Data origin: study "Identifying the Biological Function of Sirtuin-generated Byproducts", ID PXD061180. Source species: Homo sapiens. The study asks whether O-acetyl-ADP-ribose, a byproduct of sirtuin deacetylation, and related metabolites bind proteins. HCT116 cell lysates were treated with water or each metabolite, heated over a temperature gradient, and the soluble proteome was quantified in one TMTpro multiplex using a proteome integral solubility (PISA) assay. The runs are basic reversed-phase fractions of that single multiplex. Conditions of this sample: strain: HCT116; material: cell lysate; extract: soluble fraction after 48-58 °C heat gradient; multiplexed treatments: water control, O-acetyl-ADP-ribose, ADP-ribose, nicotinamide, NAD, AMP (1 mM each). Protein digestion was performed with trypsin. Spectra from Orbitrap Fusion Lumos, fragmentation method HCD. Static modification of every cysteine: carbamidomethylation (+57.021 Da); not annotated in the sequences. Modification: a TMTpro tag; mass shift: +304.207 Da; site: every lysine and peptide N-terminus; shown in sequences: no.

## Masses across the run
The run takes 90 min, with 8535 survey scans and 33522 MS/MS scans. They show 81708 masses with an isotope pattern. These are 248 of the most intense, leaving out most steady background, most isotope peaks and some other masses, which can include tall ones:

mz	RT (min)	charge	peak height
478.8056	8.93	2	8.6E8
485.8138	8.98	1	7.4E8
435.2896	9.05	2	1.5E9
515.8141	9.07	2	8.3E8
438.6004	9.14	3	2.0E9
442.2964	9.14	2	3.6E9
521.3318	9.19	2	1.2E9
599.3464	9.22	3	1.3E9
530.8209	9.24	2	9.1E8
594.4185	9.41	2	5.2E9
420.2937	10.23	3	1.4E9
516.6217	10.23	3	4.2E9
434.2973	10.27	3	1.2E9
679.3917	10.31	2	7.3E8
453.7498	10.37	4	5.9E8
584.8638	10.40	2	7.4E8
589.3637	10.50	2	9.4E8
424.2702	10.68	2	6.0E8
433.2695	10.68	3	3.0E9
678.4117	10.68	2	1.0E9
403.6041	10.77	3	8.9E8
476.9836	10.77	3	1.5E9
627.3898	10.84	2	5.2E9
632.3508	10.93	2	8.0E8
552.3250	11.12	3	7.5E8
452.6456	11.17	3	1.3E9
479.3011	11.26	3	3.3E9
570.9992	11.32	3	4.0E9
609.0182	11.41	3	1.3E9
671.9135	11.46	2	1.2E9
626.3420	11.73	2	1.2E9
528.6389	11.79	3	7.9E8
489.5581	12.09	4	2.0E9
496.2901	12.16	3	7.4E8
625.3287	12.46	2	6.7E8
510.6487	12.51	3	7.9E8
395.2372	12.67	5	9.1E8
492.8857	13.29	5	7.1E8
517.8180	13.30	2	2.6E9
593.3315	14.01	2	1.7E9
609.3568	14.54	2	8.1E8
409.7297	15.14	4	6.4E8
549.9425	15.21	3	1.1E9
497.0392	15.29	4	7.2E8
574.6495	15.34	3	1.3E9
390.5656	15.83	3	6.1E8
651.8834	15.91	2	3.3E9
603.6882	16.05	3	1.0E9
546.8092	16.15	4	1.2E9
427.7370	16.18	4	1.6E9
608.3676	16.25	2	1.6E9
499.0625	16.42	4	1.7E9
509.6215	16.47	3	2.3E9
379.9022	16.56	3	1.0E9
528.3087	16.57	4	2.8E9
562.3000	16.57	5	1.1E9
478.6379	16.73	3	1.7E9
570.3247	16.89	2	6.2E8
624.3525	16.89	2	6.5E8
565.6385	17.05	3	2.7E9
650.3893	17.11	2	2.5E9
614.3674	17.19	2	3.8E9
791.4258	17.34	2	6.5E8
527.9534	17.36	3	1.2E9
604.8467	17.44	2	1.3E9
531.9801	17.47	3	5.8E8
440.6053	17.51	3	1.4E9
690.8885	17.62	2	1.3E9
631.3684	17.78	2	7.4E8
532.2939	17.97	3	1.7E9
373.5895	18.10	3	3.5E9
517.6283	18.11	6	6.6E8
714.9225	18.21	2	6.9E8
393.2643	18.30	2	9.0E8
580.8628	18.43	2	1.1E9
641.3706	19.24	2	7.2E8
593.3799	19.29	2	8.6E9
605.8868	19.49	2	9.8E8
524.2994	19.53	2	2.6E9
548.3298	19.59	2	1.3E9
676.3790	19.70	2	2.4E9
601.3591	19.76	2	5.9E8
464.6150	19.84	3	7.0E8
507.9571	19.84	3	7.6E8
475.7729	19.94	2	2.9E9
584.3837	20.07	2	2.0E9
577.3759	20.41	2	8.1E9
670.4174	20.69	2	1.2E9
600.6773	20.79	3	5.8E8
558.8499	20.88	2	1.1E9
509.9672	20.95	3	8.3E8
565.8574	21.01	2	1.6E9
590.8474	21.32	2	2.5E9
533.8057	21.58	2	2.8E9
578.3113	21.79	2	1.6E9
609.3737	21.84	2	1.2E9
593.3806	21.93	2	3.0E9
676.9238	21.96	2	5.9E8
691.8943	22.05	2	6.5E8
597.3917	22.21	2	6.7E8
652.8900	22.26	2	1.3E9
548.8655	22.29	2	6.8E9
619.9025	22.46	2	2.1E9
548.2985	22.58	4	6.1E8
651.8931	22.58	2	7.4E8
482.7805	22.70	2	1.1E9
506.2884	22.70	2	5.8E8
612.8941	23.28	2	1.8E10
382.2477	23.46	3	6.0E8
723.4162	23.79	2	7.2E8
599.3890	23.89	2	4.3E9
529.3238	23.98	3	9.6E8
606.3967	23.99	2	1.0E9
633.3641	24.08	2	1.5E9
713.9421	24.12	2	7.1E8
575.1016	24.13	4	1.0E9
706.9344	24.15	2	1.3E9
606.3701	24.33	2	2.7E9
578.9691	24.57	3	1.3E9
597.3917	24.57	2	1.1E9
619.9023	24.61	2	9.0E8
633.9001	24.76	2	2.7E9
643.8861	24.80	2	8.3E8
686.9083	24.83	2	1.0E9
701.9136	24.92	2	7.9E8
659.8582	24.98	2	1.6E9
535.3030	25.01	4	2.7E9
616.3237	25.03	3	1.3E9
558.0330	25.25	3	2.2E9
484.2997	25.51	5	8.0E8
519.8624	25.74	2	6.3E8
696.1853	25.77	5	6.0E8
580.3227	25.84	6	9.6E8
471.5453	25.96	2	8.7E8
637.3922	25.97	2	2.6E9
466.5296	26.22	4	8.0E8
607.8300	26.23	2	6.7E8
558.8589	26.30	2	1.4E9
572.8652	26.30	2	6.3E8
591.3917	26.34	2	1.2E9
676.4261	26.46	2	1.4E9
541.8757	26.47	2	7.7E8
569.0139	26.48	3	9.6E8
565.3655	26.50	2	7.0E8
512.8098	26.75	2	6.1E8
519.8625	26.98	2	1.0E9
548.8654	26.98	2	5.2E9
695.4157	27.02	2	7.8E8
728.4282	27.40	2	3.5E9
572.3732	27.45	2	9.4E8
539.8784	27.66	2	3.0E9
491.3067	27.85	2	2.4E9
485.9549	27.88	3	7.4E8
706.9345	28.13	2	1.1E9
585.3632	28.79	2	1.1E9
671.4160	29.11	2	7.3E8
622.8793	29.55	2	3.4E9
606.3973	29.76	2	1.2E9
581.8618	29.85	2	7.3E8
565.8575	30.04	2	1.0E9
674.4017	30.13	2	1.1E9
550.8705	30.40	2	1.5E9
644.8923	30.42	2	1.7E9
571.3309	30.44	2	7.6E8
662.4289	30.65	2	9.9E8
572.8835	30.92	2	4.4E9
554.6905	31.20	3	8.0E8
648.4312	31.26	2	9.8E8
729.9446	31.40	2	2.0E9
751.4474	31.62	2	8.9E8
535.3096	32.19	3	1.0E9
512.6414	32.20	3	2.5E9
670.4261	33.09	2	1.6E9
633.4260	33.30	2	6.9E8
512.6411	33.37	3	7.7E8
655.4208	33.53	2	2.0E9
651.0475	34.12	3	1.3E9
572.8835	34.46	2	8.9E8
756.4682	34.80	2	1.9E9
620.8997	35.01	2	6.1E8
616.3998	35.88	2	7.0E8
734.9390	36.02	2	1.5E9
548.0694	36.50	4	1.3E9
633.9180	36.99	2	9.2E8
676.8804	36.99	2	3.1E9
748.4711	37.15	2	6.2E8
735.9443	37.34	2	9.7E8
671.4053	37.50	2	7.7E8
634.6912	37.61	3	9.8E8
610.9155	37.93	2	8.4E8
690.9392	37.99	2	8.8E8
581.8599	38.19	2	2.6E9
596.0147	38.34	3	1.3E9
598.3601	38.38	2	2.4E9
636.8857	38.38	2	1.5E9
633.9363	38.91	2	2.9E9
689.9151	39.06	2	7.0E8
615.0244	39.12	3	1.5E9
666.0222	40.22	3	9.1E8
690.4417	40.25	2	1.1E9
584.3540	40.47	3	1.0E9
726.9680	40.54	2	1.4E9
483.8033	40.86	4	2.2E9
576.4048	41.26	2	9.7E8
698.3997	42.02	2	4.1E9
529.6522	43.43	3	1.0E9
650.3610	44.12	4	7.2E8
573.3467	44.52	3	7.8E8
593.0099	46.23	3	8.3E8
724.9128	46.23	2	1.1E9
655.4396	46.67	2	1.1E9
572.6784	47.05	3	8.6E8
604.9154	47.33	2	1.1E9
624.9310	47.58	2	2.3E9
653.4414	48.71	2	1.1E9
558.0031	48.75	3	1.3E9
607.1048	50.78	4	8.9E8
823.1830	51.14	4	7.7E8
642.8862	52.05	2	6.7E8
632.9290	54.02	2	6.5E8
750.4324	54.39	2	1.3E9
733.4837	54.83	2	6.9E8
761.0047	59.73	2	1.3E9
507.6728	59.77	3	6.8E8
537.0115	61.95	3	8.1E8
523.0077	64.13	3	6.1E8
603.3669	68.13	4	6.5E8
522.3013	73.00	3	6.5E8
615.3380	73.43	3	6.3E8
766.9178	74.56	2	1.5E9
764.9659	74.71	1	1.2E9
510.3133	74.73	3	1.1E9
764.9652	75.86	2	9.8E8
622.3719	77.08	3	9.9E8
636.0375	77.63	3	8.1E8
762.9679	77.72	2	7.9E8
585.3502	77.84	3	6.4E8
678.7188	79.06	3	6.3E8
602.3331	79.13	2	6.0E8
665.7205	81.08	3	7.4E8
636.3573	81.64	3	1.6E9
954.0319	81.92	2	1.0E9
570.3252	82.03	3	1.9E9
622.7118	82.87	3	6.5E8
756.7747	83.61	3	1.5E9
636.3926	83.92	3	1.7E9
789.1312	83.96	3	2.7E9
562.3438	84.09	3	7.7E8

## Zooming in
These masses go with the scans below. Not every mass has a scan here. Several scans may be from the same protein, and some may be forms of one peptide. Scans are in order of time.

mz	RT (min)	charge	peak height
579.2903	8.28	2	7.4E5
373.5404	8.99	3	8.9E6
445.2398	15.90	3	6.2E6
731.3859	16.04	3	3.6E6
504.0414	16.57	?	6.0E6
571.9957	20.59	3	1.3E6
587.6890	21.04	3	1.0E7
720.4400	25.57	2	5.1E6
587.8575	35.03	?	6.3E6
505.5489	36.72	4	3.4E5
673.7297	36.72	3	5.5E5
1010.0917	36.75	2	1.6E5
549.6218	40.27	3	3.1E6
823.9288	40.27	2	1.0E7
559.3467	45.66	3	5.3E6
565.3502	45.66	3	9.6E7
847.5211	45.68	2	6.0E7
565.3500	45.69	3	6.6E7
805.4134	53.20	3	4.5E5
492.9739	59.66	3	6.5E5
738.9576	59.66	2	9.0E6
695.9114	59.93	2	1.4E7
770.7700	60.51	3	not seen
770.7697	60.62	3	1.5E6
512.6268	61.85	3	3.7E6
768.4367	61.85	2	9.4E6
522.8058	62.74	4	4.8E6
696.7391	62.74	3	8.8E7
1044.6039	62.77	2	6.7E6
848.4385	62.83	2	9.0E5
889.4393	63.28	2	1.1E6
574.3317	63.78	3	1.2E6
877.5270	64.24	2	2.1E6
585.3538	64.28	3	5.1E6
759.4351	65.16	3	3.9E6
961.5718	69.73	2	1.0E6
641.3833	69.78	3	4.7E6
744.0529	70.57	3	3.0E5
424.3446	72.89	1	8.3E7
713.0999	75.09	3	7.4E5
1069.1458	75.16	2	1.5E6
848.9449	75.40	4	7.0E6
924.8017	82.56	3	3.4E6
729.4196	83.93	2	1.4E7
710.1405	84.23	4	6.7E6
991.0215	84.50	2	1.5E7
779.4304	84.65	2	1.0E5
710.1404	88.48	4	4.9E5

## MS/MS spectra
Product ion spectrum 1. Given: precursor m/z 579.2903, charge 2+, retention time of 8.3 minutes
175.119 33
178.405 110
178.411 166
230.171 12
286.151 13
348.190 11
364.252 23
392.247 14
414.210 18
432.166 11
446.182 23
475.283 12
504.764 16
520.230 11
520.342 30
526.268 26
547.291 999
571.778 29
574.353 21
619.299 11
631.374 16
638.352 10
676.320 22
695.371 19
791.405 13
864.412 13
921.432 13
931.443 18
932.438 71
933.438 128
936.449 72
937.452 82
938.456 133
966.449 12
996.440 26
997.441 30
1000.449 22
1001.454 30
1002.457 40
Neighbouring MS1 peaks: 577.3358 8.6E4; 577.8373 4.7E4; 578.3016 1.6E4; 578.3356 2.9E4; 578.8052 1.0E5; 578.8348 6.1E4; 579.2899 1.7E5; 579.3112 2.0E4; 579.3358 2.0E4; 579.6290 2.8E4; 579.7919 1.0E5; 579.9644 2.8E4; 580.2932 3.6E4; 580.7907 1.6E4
Peak assignments:
y1 +R 175.119
y4 +GCQ 520.230
y5 +V 619.299
b1 +S 392.247
b3 +M[Oxidation]V 638.352
b4 +G 695.371
y2-NH3 286.151
y3-NH3 446.182
b2-CH4SO 475.283
b3-CH4SO 574.353
b4-CH4SO 631.374
b5-CH4SO 791.405
a1 364.252
precursor-CH4SO^2 547.291
Best candidate: SM[Oxidation]VGCQR - 85%

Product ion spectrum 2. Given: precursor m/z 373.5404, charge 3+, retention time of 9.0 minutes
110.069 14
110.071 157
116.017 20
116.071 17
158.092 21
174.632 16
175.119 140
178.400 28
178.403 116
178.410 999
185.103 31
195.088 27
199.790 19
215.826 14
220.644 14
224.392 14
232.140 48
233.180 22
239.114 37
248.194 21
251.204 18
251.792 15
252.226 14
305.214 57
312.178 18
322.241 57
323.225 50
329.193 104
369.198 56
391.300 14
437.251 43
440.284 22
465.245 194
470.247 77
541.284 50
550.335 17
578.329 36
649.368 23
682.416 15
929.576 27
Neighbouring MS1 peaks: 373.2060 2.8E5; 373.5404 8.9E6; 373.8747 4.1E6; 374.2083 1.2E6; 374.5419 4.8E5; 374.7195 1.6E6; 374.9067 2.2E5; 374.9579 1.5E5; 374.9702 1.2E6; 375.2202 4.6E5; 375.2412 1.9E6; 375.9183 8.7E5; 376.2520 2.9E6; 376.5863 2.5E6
Peak assignments:
y1 +R 175.119
y2 +G 232.140
y3 +H 369.198
y3^2 185.103
y4 +T 470.247
y5 +A 541.284
b1 +C 465.245
b2 +L 578.329
b3 +A 649.368
y1-NH3 158.092
a1 437.251
a2 550.335
H immonium 110.071
cleaved tag 305.214
Best candidate: CLATHGR - 99%

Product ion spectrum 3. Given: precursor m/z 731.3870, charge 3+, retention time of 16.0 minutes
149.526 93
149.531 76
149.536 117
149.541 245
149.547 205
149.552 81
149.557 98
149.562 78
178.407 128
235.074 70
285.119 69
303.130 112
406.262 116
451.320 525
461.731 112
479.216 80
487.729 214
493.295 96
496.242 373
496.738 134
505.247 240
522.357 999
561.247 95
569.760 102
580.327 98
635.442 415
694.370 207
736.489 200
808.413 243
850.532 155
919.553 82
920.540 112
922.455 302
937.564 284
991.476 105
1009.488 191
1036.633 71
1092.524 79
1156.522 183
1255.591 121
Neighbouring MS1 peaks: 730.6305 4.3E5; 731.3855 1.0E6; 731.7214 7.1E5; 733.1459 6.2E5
Peak assignments:
y1 +K 451.320
y2 +A 522.357
y3 +L 635.442
y4 +T 736.489
y5 +N 850.532
y6 +S 937.564
y7 +V 1036.633
b1 +T 406.262
b2 +S 493.295
b3 +S 580.327
b4 +N 694.370
b5 +N 808.413
b6 +N 922.455
b7 +S 1009.488
b8 +M[Oxidation] 1156.522
b9 +V 1255.591
y6-H2O 919.553
y6-NH3 920.540
b7-H2O 991.476
b8-CH4SO 1092.524
internal-SM[Oxidation] 235.074
internal-SNT-H2O 285.119
internal-SNT 303.130
Best candidate: TSSNNNSM[Oxidation]VSNTLAK - 99%

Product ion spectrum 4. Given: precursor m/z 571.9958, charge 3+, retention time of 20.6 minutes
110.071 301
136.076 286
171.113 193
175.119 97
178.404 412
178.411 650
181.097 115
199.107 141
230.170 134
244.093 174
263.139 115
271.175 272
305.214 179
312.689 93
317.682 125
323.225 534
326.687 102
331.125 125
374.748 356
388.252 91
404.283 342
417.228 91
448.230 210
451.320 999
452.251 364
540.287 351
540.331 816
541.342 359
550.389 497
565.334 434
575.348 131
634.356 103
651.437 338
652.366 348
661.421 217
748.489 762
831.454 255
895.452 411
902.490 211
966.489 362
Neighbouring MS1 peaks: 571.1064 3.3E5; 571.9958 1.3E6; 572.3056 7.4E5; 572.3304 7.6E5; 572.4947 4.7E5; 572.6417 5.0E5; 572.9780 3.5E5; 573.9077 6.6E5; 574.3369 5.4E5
Peak assignments:
y1 +K 451.320
y2 +V 550.389
y3 +T 651.437
y4 +P 748.489
y4^2 374.748
b1 +M[Oxidation] 452.251
b2 +L 565.334
b3 +S 652.366
b5 +QD 895.452
b6 +A 966.489
b3-H2O 634.356
b5-CH4SO 831.454
b6-CH4SO 902.490
internal-PT-CO 171.113
internal-PT-H2O 181.097
internal-PT 199.107
internal-QD 244.093
internal-SQD 331.125
cleaved tag 305.214
Best candidate: M[Oxidation]LSQDAPTVK - 99%

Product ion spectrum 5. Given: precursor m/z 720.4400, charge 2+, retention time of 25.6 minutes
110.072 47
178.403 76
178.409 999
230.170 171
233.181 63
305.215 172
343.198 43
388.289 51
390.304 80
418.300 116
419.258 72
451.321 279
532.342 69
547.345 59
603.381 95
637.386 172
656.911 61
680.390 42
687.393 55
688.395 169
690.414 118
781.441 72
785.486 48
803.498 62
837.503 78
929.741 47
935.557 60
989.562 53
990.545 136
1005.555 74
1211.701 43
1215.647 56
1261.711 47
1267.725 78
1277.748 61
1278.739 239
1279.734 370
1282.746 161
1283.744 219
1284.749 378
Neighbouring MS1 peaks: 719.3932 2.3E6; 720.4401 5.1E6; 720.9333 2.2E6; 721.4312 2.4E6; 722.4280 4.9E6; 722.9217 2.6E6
Peak assignments:
y1 +K 451.321
y3 +GE 637.386
y5 +SI 837.503
b1 +N 419.258
b2 +L 532.342
b3 +A 603.381
b4 +S 690.414
b5 +I 803.498
b7 +GE 989.562
b5-H2O 785.486
cleaved tag 305.215
Best candidate: NLASIGEK - 99%

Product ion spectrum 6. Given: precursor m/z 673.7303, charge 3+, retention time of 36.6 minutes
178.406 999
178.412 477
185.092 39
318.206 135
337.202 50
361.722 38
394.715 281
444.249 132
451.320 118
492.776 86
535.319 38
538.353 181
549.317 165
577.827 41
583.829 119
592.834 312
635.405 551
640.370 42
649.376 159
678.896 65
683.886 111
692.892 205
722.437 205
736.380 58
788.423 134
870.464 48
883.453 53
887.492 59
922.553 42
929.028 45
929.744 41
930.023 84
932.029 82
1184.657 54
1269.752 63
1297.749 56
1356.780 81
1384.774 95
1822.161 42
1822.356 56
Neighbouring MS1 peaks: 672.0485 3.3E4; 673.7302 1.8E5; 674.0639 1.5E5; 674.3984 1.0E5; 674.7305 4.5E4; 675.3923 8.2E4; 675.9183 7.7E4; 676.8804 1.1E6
Peak assignments:
y1 +K 451.320
y2 +S 538.353
y3 +P 635.405
y3^2 318.206
y4 +S 722.437
y4^2 361.722
y6 +SL 922.553
b3^2 +RPD 337.202
b4 +D 788.423
b4^2 394.715
b5 +V 887.492
b5^2 444.249
b6^2 +P 492.776
b7^2 +L 549.317
b8 +S 1184.657
b8^2 592.834
b9 +L 1297.749
b9^2 649.376
b10 +S 1384.774
b10^2 692.892
b5-NH3 870.464
b8-H2O^2 583.829
b9-H2O^2 640.370
b10-H2O^2 683.886
a9 1269.752
a10 1356.780
internal-SP 185.092
Best candidate: RPDDVPLSLSPSK - 99%

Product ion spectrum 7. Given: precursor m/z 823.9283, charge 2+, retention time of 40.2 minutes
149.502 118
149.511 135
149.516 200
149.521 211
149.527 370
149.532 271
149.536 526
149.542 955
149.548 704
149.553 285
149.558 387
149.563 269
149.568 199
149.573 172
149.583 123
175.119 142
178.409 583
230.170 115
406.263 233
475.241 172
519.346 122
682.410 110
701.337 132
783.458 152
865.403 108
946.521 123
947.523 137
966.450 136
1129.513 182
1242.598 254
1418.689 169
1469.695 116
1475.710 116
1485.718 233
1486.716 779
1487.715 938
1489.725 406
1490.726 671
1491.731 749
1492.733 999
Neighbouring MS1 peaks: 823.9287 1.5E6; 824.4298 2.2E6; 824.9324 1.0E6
Peak assignments:
y1 +R 175.119
y3 +NW 475.241
y5 +PE 701.337
b1 +T 406.263
b2 +L 519.346
b3 +Y 682.410
b4 +T 783.458
b5 +Y 946.521
b5+i 947.523
Best candidate: TLYTYPENWR - 90%

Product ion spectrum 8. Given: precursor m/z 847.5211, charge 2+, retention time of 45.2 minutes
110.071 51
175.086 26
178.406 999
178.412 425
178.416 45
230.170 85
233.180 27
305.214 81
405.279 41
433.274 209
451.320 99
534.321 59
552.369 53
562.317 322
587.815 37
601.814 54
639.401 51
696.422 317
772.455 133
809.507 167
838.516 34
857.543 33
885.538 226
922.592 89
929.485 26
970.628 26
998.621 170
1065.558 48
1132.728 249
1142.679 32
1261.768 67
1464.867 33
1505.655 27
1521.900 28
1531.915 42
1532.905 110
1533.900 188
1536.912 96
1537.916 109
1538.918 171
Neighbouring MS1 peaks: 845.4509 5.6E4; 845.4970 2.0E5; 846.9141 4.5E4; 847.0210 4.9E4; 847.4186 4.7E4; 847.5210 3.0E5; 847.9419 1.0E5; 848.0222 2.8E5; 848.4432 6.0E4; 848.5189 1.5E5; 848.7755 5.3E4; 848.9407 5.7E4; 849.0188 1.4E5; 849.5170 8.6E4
Peak assignments:
y1 +K 451.320
y2 +T 552.369
y3 +S 639.401
y4 +G 696.422
y5 +I 809.507
y6 +L 922.592
y8 +PL 1132.728
y9 +E 1261.768
b1 +Q 433.274
b2 +E 562.317
b4 +PL 772.455
b5 +L 885.538
b6 +I 998.621
b8 +GS 1142.679
a1 405.279
a2 534.321
a5 857.543
a6 970.628
precursor-H2O^2 838.516
cleaved tag 305.214
Best candidate: QEPLLIGSTK - 99%

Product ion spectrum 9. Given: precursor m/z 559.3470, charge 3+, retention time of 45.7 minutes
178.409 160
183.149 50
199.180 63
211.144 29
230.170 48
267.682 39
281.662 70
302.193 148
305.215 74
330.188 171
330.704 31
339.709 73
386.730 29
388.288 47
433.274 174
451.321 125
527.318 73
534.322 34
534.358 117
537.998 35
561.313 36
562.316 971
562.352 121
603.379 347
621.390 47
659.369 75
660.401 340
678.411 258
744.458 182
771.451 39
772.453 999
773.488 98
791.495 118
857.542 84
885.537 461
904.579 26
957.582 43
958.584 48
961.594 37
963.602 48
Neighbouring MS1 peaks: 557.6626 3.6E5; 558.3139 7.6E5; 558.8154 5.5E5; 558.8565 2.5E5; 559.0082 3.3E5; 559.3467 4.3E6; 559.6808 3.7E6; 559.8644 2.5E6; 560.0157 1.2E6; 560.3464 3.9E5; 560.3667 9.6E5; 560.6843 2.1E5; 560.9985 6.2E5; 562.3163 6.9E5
Against scan 8, this peptide measures about 18.01 Da lighter. The peaks in common include that scan's b1, b2, b4, b5 and y1. Shifted by that mass: scan 8's y2 to 534.358, y3 to 621.390, y4 to 678.411, y5 to 791.495, y6 to 904.579.
Peak assignments:
y1 +K 451.321
y2 +T[Dehydrated] 534.358
y2^2 267.682
y3 +S 621.390
y4 +G 678.411
y4^2 339.709
y5 +I 791.495
y6 +L 904.579
b1 +Q 433.274
b2 +E 562.316
b3 +P 659.369
b4 +L 772.453
b5 +L 885.537
y3-H2O 603.379
y3-H2O^2 302.193
y4-H2O 660.401
y4-H2O^2 330.704
y5-H2O 773.488
a2 534.322
a4 744.458
a5 857.542
internal-PL-CO 183.149
internal-PL 211.144
cleaved tag 305.215
Best candidate: QEPLLIGST[Dehydrated]K - 85%

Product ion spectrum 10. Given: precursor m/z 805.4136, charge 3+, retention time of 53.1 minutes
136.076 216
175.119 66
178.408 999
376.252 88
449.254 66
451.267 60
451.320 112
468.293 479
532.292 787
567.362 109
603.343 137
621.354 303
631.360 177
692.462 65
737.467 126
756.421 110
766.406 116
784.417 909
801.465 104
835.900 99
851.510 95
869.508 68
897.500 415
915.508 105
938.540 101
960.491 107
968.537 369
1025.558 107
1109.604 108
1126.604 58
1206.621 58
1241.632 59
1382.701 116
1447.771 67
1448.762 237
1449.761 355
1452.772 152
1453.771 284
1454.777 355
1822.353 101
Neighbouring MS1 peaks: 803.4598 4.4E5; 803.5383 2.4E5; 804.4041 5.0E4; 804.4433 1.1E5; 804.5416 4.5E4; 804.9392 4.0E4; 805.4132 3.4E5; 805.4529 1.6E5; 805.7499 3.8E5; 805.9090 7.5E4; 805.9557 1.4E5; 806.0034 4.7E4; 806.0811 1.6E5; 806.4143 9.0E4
Peak assignments:
y1 +R 175.119
y4 +PM[Oxidation]L 532.292
y5 +V 631.360
y7 +GL 801.465
y8 +N 915.508
b1 +A 376.252
b4 +TGS 621.354
b5 +Y 784.417
b6 +I 897.500
b7 +A 968.537
b8 +G 1025.558
b9 +T 1126.604
b10 +N[Deamidated] 1241.632
y4-CH4SO 468.293
y5-CH4SO 567.362
y7-CH4SO 737.467
y8-CH4SO 851.510
y9-CH4SO 938.540
y11-CH4SO 1109.604
y14-CH4SO 1382.701
b4-H2O 603.343
b5-H2O 766.406
a5 756.421
a6 869.508
Y immonium 136.076
Best candidate: ATGSYIAGTN[Deamidated]GNSNGLVPM[Oxidation]LR - 90%

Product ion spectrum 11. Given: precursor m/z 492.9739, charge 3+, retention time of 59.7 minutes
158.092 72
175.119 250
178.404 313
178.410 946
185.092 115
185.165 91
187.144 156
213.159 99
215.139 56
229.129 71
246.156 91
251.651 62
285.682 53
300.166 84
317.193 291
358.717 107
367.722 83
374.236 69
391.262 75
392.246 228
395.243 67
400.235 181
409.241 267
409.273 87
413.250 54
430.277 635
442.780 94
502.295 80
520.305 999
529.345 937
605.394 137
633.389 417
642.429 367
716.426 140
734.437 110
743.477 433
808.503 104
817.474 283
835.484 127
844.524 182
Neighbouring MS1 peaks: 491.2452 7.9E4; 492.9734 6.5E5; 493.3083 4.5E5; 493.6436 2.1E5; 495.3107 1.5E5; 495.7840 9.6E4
Peak assignments:
y1 +R 175.119
y2 +A 246.156
y3 +A 317.193
y4 +L 430.277
y5 +V 529.345
y6 +I 642.429
y7 +T 743.477
y8 +T 844.524
b1 +S 392.246
b2 +Q 520.305
b3 +L 633.389
b4 +T 734.437
b5 +T 835.484
y1-NH3 158.092
y2-NH3 229.129
y3-NH3 300.166
y4-NH3 413.250
b2-H2O 502.295
b4-H2O 716.426
b5-H2O 817.474
a3 605.394
internal-IV-CO 185.165
internal-LT-CO 187.144
internal-IV 213.159
internal-LT 215.139
Best candidate: SQLTTIVLAAR - 99%

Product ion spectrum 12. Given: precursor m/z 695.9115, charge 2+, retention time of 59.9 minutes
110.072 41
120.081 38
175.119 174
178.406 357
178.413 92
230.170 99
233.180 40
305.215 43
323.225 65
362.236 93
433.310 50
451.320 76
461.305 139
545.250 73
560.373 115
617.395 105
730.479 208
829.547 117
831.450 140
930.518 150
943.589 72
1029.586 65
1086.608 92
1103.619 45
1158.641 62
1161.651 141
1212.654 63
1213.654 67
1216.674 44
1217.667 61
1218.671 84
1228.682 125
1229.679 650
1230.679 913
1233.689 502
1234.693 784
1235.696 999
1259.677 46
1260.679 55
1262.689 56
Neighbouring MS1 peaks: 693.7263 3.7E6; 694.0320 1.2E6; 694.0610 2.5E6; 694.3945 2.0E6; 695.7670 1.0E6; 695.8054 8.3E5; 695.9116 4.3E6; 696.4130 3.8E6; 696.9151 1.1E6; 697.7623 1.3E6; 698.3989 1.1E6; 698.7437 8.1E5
Peak assignments:
y1 +R 175.119
y7 831.450
y8 +V 930.518
y9 +V 1029.586
b1 +G 362.236
b2 +V 461.305
b3 +V 560.373
b4 +G 617.395
b5 +L 730.479
b6 +V 829.547
b7 +N 943.589
b8 +C 1103.619
y4-NH3 545.250
a2 433.310
cleaved tag 305.215
Best candidate: GVVGLVNCLR - 99%

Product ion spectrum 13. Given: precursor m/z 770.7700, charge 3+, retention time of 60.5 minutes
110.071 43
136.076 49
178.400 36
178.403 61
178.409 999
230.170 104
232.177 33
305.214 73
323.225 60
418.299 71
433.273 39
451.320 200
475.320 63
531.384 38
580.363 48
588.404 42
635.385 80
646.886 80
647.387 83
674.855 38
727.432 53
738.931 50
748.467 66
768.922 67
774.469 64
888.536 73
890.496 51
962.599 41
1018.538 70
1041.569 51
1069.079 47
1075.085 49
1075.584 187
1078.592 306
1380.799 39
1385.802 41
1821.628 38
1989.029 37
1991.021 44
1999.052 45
Peak assignments:
y1 +K 451.320
y4^2 +VW[Oxidation]L 433.273
y5 +P 962.599
y8^2 +SSR 646.886
y10^2 +ED 768.922
b2 +GI 475.320
b3 +L 588.404
b5 +AD 774.469
b7 +ED 1018.538
b10^2 +SSR 674.855
y3-H2O 748.467
cleaved tag 305.214
y8^2+i 647.387
Best candidate: GILADEDSSRPVW[Oxidation]LK - 70%

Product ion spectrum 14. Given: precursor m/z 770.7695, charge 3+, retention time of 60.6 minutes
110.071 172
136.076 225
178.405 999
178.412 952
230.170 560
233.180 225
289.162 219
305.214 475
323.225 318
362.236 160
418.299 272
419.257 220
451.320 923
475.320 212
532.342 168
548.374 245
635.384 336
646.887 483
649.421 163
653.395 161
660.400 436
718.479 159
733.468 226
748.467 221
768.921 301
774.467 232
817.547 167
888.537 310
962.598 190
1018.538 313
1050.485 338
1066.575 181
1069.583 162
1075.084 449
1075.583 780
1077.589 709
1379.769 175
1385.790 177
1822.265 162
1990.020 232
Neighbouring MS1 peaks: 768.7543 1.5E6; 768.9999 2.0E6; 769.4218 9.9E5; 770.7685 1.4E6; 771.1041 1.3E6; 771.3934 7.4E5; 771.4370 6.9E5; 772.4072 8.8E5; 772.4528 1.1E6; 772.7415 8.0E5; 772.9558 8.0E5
Peak assignments:
y1 +K 451.320
y5 962.598
y8^2 +SSR 646.887
y10^2 +ED 768.921
b1 +G 362.236
b2 +I 475.320
b5 +LAD 774.467
b7 +ED 1018.538
y3-H2O 748.467
cleaved tag 305.214
Best candidate: GILADEDSSRPVW[Oxidation]LK - 35%

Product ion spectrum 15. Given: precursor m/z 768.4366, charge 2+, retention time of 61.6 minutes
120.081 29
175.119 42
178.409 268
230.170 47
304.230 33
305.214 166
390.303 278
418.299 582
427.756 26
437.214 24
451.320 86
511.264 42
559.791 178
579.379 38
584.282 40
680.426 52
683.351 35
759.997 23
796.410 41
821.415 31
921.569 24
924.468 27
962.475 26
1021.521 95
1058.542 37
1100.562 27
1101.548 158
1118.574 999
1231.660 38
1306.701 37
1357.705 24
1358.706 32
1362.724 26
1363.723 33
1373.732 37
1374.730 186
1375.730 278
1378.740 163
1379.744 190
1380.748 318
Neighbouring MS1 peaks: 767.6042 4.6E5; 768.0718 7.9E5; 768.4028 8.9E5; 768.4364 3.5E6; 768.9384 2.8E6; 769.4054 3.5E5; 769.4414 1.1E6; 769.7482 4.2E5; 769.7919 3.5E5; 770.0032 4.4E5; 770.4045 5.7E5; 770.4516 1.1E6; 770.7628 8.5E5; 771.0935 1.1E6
Peak assignments:
y1 +R 175.119
y6 796.410
y7 +Q 924.468
y8 +P 1021.521
y8^2 511.264
y9 +P 1118.574
y9^2 559.791
b1 +L 418.299
y9-NH3 1101.548
a1 390.303
internal-PPQN 437.214
internal-PPQNF 584.282
internal-PPQNFV 683.351
F immonium 120.081
cleaved tag 305.214
Best candidate: LPPQNFVNFR - 99%

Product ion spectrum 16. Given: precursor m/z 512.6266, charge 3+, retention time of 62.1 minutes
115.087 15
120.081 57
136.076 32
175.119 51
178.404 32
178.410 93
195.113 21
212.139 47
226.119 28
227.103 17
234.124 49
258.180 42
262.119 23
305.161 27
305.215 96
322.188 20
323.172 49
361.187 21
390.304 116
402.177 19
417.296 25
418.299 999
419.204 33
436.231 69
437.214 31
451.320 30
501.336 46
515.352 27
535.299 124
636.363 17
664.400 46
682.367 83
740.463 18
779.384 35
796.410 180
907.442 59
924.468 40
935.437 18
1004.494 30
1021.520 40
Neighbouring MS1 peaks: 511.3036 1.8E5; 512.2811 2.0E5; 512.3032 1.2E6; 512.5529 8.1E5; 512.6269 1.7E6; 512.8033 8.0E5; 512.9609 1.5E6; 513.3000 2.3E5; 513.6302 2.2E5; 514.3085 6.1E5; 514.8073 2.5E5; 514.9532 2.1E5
Same neutral mass as scan 15, at another charge and at about the same time. Shared peaks include that scan's b1, y1, y6, y7 and y8.
Peak assignments:
y1 +R 175.119
y2 +F 322.188
y3 +N 436.231
y4 +V 535.299
y5 +F 682.367
y6 +N 796.410
y7 +Q 924.468
y8 +P 1021.520
b1 +L 418.299
b2 +P 515.352
b4 +PQ 740.463
y2-NH3 305.161
y3-NH3 419.204
y6-NH3 779.384
y7-NH3 907.442
y8-NH3 1004.494
a1 390.304
internal-PP 195.113
internal-PQ 226.119
internal-NF-CO 234.124
internal-NF 262.119
internal-PPQ 323.172
internal-NFV 361.187
internal-PPQN 437.214
F immonium 120.081
cleaved tag 305.215
Best candidate: LPPQNFVNFR - 99%

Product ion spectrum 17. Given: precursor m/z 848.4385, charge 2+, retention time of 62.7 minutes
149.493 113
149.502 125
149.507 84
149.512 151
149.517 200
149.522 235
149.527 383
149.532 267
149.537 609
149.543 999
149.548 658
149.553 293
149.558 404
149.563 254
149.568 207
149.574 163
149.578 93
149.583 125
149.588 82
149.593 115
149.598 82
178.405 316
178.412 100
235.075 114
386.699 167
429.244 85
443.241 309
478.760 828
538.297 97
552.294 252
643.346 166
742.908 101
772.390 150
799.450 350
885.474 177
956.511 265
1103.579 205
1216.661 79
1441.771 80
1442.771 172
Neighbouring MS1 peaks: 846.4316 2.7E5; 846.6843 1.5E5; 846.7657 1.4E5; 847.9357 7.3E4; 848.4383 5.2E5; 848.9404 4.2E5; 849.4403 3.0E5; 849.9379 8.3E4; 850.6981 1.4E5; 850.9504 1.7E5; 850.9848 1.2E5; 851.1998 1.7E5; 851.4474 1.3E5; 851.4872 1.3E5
Peak assignments:
b4 772.390
b5 +L 885.474
b6 +A 956.511
b6^2 478.760
b7 +F 1103.579
b7^2 552.294
b8 +L 1216.661
b9-H2O^2 643.346
Best candidate: HSQDLAFLSM[Oxidation]LN - 75%

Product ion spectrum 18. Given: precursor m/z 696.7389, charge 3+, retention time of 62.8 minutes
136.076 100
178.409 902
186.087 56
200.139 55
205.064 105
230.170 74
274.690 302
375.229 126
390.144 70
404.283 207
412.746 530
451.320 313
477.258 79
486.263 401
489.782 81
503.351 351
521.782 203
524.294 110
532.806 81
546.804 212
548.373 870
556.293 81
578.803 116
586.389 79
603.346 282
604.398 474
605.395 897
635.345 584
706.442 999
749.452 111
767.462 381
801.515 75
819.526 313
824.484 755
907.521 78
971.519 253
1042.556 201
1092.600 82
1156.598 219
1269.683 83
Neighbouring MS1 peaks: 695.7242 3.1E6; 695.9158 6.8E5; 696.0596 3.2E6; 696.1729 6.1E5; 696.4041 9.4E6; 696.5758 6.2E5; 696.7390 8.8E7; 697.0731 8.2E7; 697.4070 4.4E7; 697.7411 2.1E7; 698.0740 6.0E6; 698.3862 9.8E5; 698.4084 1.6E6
Peak assignments:
y1 +K 451.320
y2 +P 548.373
y2^2 274.690
y3 +G 605.395
y4 +T 706.442
y5 +L 819.526
b1 +V 404.283
b2 +V 503.351
b3 +T 604.398
b4 +Y 767.462
b5 +G 824.484
b6 +M[Oxidation] 971.519
b7 +A 1042.556
b8 +N 1156.598
b9 +L 1269.683
y5-H2O 801.515
b3-H2O 586.389
b4-H2O 749.452
b6-CH4SO 907.521
b8-CH4SO 1092.600
internal-AN 186.087
internal-GM[Oxidation] 205.064
internal-GM[Oxidation]AN 390.144
Y immonium 136.076
Best candidate: VVTYGM[Oxidation]ANLLTGPK - 99%

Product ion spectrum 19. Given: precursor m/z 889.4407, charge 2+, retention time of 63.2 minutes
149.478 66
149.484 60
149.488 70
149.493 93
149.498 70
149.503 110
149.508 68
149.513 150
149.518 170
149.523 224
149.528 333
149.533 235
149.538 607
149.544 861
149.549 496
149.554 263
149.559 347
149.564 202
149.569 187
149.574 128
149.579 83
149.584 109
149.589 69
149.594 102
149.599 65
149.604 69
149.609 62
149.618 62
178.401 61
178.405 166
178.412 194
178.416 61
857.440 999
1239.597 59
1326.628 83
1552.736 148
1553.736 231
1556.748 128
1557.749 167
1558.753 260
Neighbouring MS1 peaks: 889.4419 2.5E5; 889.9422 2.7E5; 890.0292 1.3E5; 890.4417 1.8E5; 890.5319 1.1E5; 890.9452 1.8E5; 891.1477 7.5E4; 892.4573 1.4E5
Peak assignments:
y10 1239.597
y11 +S 1326.628
precursor-CH4SO^2 857.440
Best candidate: M[Oxidation]SCNLITGMFQR - 60%

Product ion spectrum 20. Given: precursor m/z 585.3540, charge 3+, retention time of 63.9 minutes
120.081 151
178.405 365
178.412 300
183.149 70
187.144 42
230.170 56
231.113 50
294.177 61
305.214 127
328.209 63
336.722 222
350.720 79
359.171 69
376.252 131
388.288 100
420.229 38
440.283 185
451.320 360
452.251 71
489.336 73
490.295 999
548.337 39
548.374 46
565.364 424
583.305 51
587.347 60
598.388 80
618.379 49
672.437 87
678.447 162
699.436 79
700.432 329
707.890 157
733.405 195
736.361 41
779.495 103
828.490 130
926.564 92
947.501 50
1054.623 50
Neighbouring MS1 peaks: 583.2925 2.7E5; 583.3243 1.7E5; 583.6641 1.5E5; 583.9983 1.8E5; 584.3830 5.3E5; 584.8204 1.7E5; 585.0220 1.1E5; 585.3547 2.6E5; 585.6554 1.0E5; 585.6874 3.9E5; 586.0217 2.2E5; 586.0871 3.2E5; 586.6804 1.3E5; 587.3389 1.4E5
Peak assignments:
y1 +K 451.320
y2 +N 565.364
y3 +L 678.447
y4 +T 779.495
y5 +F 926.564
y6 +Q 1054.623
b1 +A 376.252
b2 +N 490.295
b3 +P 587.347
b4 +I 700.432
b5 +Q 828.490
y2-NH3 548.337
a4 672.437
F immonium 120.081
cleaved tag 305.214
Best candidate: ANPIQFTLNK - 99%

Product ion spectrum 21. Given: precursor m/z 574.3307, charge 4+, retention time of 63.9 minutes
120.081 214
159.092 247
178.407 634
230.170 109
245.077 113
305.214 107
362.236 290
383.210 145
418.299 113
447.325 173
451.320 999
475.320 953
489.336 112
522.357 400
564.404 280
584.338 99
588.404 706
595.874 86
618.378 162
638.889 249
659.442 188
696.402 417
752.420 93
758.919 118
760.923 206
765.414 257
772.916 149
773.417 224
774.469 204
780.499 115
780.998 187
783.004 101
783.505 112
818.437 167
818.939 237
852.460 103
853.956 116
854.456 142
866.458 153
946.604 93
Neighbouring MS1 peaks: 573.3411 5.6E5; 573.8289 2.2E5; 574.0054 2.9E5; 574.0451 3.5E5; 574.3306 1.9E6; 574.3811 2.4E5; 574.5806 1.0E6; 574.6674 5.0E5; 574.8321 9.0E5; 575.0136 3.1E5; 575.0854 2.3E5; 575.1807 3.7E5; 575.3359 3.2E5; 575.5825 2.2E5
Peak assignments:
y1 +K 451.320
y2 +L 564.404
y5 +PVW 946.604
y8^2 +SSR 638.889
y9^2 +D 696.402
y10^2 +E 760.923
y11^2 +D 818.437
y12^2 +A 853.956
b1 +G 362.236
b2 +I 475.320
b3 +L 588.404
b4 +A 659.442
b5 +D 774.469
b12^2 772.916
a2 447.325
internal-DE 245.077
internal-PVW 383.210
W immonium 159.092
cleaved tag 305.214
b12^2+i 773.417
y11^2+i 818.939
y12^2+i 854.456
Best candidate: GILADEDSSRPVWLK - 99%

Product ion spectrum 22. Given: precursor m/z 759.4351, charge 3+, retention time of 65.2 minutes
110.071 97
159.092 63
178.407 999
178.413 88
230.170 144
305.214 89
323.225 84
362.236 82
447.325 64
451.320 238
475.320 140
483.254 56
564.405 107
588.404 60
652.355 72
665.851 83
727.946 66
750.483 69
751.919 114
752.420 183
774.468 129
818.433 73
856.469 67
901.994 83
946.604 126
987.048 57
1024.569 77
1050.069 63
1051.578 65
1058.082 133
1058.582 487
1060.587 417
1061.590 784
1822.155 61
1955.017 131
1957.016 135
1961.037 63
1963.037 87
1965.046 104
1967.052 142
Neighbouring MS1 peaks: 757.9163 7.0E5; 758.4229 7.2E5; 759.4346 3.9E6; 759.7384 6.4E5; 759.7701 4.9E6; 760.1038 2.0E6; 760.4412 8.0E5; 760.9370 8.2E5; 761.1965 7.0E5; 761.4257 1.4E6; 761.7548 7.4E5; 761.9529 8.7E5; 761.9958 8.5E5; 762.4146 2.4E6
Peak assignments:
y1 +K 451.320
y2 +L 564.405
y3 +W 750.483
y5 +PV 946.604
y10^2 751.919
b1 +G 362.236
b2 +I 475.320
b3 +L 588.404
b5 +AD 774.468
b10^2 665.851
a2 447.325
W immonium 159.092
cleaved tag 305.214
y10^2+i 752.420
Best candidate: GILADED[Dehydrated]SSRPVWLK - 35%; or GILADEDS[Dehydrated]SRPVWLK - 20%; or GILADEDSS[Dehydrated]RPVWLK - 20%; or GILADE[Dehydrated]DSSRPVWLK - 20%

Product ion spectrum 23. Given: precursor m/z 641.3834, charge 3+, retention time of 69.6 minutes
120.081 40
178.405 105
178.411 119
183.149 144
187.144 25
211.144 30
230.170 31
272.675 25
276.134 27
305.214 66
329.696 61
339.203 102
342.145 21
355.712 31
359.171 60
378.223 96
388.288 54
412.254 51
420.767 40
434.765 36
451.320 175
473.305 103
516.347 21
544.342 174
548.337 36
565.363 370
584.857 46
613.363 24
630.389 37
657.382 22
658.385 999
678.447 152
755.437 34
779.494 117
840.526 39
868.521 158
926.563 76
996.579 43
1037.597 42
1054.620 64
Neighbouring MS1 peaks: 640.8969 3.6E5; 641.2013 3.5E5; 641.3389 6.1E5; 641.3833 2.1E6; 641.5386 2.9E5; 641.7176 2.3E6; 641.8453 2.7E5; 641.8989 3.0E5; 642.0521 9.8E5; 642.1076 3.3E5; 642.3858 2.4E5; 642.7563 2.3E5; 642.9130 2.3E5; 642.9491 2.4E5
Relative to scan 20, this peptide measures about 168.09 Da heavier. The peaks in common include scan 20's y1, y2, y3, y4, y5 and y6. Moved by the same mass: that scan's b1 to 544.342 (b3 here), b2 to 658.385 (b4 here), b3 to 755.437 (b5 here), b4 to 868.521 (b6 here), b5 to 996.579 (b7 here).
Peak assignments:
y1 +K 451.320
y2 +N 565.363
y3 +L 678.447
y4 +T 779.494
y5 +F 926.563
y6 +Q 1054.620
b2 +PA 473.305
b3 +A 544.342
b4 +N 658.385
b5 +P 755.437
b6 +I 868.521
b7 +Q 996.579
y2-NH3 548.337
y6-NH3 1037.597
a3 516.347
a4 630.389
a6 840.526
internal-PI-CO 183.149
internal-PI 211.144
internal-QF 276.134
internal-PIQ 339.203
F immonium 120.081
cleaved tag 305.214
Best candidate: PAANPIQFTLNK - 99%

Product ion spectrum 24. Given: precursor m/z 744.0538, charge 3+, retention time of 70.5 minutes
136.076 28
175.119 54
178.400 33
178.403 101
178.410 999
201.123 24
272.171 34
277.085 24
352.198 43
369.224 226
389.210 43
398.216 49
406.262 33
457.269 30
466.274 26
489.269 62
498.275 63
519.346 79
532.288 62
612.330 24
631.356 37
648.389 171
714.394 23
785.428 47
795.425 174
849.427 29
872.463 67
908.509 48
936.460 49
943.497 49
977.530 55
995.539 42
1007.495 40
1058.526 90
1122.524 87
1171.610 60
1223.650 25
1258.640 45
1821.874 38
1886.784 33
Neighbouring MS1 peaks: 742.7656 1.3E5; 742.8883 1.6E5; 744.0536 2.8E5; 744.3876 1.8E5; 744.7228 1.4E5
Peak assignments:
y1 +R 175.119
y2 +P 272.171
y3 +P 369.224
y4 +Y 532.288
y5 +V 631.356
y7 +AM[Oxidation] 849.427
y8 +S 936.460
y9 +A 1007.495
y10 +D 1122.524
b1 +T 406.262
b2 +L 519.346
b3 +E 648.389
b4 +M[Oxidation] 795.425
b5 +L 908.509
b6 +S 995.539
b8 +LD 1223.650
y3-NH3 352.198
y6-CH4SO 714.394
y7-CH4SO 785.428
y8-CH4SO 872.463
y9-CH4SO 943.497
y10-CH4SO 1058.526
y11-CH4SO 1171.610
y12-CH4SO 1258.640
b6-H2O 977.530
internal-LS 201.123
internal-EM[Oxidation] 277.085
Y immonium 136.076
Best candidate: TLEM[Oxidation]LSLDASAM[Oxidation]VYPPR - 99%

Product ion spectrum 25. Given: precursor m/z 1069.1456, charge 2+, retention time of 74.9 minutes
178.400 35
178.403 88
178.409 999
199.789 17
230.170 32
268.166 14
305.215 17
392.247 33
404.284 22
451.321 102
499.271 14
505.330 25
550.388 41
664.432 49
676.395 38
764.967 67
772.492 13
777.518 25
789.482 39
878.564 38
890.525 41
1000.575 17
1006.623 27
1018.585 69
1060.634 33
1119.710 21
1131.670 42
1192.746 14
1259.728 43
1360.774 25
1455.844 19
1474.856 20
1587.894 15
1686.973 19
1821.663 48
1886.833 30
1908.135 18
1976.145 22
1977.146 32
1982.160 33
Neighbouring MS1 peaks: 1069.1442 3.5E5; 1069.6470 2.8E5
Peak assignments:
y1 +K 451.321
y2 +V 550.388
y3 +N 664.432
y4 +L 777.518
y5 +T 878.564
y6 +Q 1006.623
y7 +L 1119.710
b1 +S 392.247
b2 +I 505.330
b4 +GN 676.395
b5 +L 789.482
b6 +T 890.525
b7 +Q 1018.585
b8 +L 1131.670
b9 +Q 1259.728
b10 +T 1360.774
b12 +LN 1587.894
b13 +V 1686.973
b7-H2O 1000.575
b11-H2O 1455.844
precursor-NH3^2 1060.634
cleaved tag 305.215
Best candidate: SIGNLTQLQTLNVK - 99%

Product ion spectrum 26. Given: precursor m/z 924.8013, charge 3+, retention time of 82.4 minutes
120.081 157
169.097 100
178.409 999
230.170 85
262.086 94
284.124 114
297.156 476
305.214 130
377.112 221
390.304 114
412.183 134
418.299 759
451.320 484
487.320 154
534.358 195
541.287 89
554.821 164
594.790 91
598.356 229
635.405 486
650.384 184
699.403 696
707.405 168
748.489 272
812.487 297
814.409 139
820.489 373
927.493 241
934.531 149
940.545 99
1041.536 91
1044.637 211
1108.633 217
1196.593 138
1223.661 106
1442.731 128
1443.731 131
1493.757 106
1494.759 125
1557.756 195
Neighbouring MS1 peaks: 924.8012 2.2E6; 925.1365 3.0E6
Peak assignments:
y1 +K 451.320
y2 +M[Oxidation] 598.356
y3 +T 699.403
y4 +I 812.487
y5 +Q 940.545
y7 +PA 1108.633
y7^2 554.821
y8 +D 1223.661
b1 +L 418.299
y2-CH4SO 534.358
y3-CH4SO 635.405
y4-CH4SO 748.489
y7-CH4SO 1044.637
a1 390.304
internal-DPA 284.124
internal-PAQ 297.156
internal-DPAQ 412.183
F immonium 120.081
cleaved tag 305.214
Best candidate: LCYGLNM[Dioxidation]DFVDPAQITM[Oxidation]K - 40%

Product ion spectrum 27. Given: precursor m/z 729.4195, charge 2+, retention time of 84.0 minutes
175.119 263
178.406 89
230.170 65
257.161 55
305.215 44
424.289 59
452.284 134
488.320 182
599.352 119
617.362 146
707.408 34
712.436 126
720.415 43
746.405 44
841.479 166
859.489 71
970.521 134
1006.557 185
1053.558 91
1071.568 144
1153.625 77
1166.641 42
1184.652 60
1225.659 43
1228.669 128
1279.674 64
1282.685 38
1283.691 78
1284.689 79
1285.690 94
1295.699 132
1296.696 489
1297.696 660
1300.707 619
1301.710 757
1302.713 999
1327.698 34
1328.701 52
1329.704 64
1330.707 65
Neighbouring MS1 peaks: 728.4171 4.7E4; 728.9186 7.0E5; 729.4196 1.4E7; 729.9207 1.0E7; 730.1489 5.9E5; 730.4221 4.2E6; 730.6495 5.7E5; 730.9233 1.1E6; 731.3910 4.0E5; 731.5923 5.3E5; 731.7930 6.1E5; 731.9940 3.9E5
Peak assignments:
y1 +R 175.119
y4 +TLV 488.320
y5 +E 617.362
y6 +E 746.405
y7 +L 859.489
y8 +F 1006.557
b1 +F 452.284
b2 +F 599.352
b3 +L 712.436
b4 +E 841.479
b5 +E 970.521
b6 +T 1071.568
b7 +L 1184.652
y2-NH3 257.161
b6-H2O 1053.558
b7-H2O 1166.641
a1 424.289
precursor-H2O^2 720.415
cleaved tag 305.215
Best candidate: FFLEETLVR - 99%

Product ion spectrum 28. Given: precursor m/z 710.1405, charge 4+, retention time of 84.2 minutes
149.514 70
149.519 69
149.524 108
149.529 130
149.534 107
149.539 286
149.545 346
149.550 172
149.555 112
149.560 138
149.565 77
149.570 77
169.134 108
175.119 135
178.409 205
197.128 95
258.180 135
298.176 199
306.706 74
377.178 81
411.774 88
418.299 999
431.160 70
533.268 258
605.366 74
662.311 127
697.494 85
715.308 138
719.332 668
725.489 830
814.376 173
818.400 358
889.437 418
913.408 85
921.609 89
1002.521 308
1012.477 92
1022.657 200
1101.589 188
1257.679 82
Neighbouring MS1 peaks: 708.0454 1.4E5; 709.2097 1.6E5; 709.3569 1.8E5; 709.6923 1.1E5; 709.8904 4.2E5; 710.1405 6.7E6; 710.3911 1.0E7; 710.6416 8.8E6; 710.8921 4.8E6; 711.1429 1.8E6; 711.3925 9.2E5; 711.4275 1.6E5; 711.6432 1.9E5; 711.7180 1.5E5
Peak assignments:
y1 +R 175.119
y3 +SD 377.178
y5 +GV 533.268
y6 +E 662.311
y7 +G 719.332
y8 +V 818.400
y9 +A 889.437
y10 +I 1002.521
y11 +V 1101.589
y13 +GV 1257.679
b1 +L 418.299
b4 +PPL 725.489
b6 +PV 921.609
b7 +T 1022.657
a4 697.494
internal-PV-CO 169.134
internal-PV 197.128
internal-PVT 298.176
internal-PGM[Oxidation]E 431.160
internal-PPLPVT 605.366
Best candidate: LPPLPVTPGM[Oxidation]EGAGVVIAVGEGVSDR - 99%

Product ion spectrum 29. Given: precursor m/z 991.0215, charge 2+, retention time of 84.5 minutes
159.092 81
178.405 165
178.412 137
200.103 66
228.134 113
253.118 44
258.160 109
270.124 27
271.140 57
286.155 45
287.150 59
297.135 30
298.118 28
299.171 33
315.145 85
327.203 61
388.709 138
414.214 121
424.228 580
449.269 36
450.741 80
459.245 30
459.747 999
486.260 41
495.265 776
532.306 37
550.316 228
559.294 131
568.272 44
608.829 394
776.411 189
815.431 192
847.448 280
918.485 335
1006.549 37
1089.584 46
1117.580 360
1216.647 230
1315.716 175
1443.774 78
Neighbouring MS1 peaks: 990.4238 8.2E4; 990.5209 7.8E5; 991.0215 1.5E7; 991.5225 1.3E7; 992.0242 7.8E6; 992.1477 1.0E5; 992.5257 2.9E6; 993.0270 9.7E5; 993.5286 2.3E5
Peak assignments:
y2 +SF 253.118
b2 +GS 449.269
b3 +T 550.316
b5 +PE 776.411
b6 +A 847.448
b7 +A 918.485
b9 +AQ 1117.580
b10 +V 1216.647
b11 +V 1315.716
b12 +Q 1443.774
b3-H2O 532.306
a9 1089.584
internal-AAQ 271.140
internal-AQV 299.171
internal-QVV 327.203
internal-VQW 414.214
internal-PEAAAQ 568.272
W immonium 159.092
Best candidate: GSTPEAAAQVVQWVSF - 99%

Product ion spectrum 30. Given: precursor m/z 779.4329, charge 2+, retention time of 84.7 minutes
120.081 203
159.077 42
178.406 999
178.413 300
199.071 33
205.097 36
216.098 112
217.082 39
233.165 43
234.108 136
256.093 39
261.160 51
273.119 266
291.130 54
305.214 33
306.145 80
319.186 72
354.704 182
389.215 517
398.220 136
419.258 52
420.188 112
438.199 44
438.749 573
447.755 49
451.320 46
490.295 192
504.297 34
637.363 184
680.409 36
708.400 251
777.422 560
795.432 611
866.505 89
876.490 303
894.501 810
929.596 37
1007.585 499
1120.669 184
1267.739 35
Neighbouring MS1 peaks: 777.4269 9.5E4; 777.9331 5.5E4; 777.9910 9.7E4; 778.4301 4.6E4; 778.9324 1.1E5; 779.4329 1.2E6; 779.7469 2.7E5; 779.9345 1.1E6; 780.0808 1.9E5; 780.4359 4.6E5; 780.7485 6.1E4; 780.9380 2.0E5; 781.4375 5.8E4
Peak assignments:
y2 +TN 234.108
y3 +G 291.130
y4 +F 438.199
b1 +N 419.258
b2 +A 490.295
b3 +F 637.363
b4 +A 708.400
b5 +S 795.432
b6 +V 894.501
b7 +I 1007.585
b8 +L 1120.669
b9 +F 1267.739
y2-H2O 216.098
y2-NH3 217.082
y3-H2O 273.119
y4-H2O 420.188
b5-H2O 777.422
b6-H2O 876.490
a4 680.409
a6 866.505
internal-AS 159.077
internal-FG 205.097
internal-LF-CO 233.165
internal-LF 261.160
internal-FAS 306.145
F immonium 120.081
cleaved tag 305.214
Best candidate: NAFASVILFGTN - 99%

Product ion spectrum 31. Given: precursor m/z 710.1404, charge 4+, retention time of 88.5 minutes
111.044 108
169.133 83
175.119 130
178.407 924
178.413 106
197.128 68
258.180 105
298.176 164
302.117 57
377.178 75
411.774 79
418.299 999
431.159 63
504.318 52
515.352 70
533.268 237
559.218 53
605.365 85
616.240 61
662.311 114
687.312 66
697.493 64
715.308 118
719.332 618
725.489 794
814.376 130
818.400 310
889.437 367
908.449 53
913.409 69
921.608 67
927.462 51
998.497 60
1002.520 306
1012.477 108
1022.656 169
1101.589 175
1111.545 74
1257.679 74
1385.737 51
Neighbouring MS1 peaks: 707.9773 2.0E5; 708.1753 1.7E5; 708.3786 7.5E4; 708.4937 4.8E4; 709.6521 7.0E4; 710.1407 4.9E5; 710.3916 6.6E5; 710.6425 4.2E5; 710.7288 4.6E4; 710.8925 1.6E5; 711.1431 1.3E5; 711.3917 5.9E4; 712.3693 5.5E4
Same precursor as scan 28, but 4 min later. Recurring here: scan 28's y5, y6, y7, y8, y9, y10, y11 and y13.
Peak assignments:
y1 +R 175.119
y3 +SD 377.178
y5 +GV 533.268
y6 +E 662.311
y7 +G 719.332
y8 +V 818.400
y9 +A 889.437
y10 +I 1002.520
y11 +V 1101.589
y13 +GV 1257.679
y15 +GA 1385.737
y19^2 908.449
b1 +L 418.299
b2 +P 515.352
b4 +PL 725.489
b6 +PV 921.608
b7 +T 1022.656
a4 697.493
internal-PV-CO 169.133
internal-PV 197.128
internal-PVT 298.176
internal-PGM[Oxidation] 302.117
internal-PGM[Oxidation]E 431.159
internal-PPLPV 504.318
internal-PGM[Oxidation]EGA 559.218
internal-PPLPVT 605.365
Best candidate: LPPLPVTPGM[Oxidation]EGAGVVIAVGEGVSDR - 99%

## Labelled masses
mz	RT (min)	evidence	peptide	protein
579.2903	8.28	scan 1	SM[Oxidation]VGCQR	FASN
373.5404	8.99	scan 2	CLATHGR	FASN
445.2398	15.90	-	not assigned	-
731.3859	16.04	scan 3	TSSNNNSM[Oxidation]VSNTLAK	NBN
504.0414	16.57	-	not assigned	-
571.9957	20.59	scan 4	M[Oxidation]LSQDAPTVK	NBN
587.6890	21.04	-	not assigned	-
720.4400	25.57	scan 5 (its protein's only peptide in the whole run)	NLASIGEK	ZNF791 (or a close relative) (rests on one peptide)
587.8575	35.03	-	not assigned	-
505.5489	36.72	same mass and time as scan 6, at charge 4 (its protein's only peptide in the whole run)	RPDDVPLSLSPSK	LRWD1 (rests on one peptide)
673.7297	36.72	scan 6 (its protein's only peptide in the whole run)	RPDDVPLSLSPSK	LRWD1 (rests on one peptide)
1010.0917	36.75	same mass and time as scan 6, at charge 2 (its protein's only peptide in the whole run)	RPDDVPLSLSPSK	LRWD1 (rests on one peptide)
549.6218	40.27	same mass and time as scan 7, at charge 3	TLYTYPENWR	EEF1G
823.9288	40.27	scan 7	TLYTYPENWR	EEF1G
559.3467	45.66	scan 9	QEPLLIGST[Dehydrated]K	FASN
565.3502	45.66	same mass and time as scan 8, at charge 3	QEPLLIGSTK	FASN
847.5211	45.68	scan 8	QEPLLIGSTK	FASN
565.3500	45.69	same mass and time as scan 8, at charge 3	QEPLLIGSTK	FASN
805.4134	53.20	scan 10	ATGSYIAGTN[Deamidated]GNSNGLVPM[Oxidation]LR	RRM1
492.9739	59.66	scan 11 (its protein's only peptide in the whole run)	SQLTTIVLAAR	TMEM165 (rests on one peptide)
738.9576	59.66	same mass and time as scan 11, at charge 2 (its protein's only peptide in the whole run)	SQLTTIVLAAR	TMEM165 (rests on one peptide)
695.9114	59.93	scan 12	GVVGLVNCLR	FASN
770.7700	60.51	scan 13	GILADEDSSRPVW[Oxidation]LK (uncertain)	FASN, if the peptide is right
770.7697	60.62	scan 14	GILADEDSSRPVW[Oxidation]LK (only a guess)	FASN, if the peptide is right
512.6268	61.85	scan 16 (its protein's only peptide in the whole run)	LPPQNFVNFR	ARHGAP17 (rests on one peptide)
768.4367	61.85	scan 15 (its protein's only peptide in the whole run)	LPPQNFVNFR	ARHGAP17 (rests on one peptide)
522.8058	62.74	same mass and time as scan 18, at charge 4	VVTYGM[Oxidation]ANLLTGPK	VAT1
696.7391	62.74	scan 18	VVTYGM[Oxidation]ANLLTGPK	VAT1
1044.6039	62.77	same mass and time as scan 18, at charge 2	VVTYGM[Oxidation]ANLLTGPK	VAT1
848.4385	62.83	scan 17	HSQDLAFLSM[Oxidation]LN (uncertain)	FASN, if the peptide is right
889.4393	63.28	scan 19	M[Oxidation]SCNLITGMFQR (uncertain)	EEF1G, if the peptide is right
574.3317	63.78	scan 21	GILADEDSSRPVWLK	FASN
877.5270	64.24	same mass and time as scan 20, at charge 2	ANPIQFTLNK	RRM1
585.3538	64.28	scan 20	ANPIQFTLNK	RRM1
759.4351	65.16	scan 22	GILADED[Dehydrated]SSRPVWLK (site uncertain)	FASN
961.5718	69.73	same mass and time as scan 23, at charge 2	PAANPIQFTLNK	RRM1
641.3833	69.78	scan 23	PAANPIQFTLNK	RRM1
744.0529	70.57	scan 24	TLEM[Oxidation]LSLDASAM[Oxidation]VYPPR	LRSAM1
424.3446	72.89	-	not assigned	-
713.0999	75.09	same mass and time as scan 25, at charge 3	SIGNLTQLQTLNVK	LRSAM1
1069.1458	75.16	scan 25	SIGNLTQLQTLNVK	LRSAM1
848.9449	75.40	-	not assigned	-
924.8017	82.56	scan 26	LCYGLNM[Dioxidation]DFVDPAQITM[Oxidation]K (only a guess)	RRM1, if the peptide is right
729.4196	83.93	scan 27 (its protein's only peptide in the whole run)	FFLEETLVR	OGFR (rests on one peptide)
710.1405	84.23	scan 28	LPPLPVTPGM[Oxidation]EGAGVVIAVGEGVSDR	VAT1
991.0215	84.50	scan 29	GSTPEAAAQVVQWVSF	EEF1G
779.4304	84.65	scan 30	NAFASVILFGTN	EEF1G
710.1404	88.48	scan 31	LPPLPVTPGM[Oxidation]EGAGVVIAVGEGVSDR	VAT1

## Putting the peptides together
- Scans 1, 2, 8, 9, 12, 21 and 22: 5 peptides of Fatty acid synthase (FASN, P49327). These scans cover residues 131-137, 317-326, 1430-1444, 1452-1461 and 1759-1765 of its 2511 residues. Scans 13, 14 and 17 may belong here too.
- Scans 3 and 4: 2 peptides of Nibrin (NBN, O60934). These scans cover residues 395-404 and 409-423 of its 754 residues.
- Scans 7, 29 and 30: 3 peptides of Elongation factor 1-gamma (EEF1G, P26641). These scans cover residues 5-14, 86-101 and 355-366 of its 437 residues. Scan 19 may belong here too.
- Scans 10, 20 and 23: 3 peptides of Ribonucleoside-diphosphate reductase large subunit (RRM1, P23921). These scans cover residues 257-277 and 743-754 of its 792 residues. Scan 26 may belong here too.
- Scans 18, 28 and 31: 2 peptides of Synaptic vesicle membrane protein VAT-1 homolog (VAT1, Q99536). These scans cover residues 103-128 and 282-295 of its 393 residues.
- Scans 24 and 25: 2 peptides of E3 ubiquitin-protein ligase LRSAM1 (LRSAM1, Q6UWE0). These scans cover residues 122-135 and 174-190 of its 723 residues.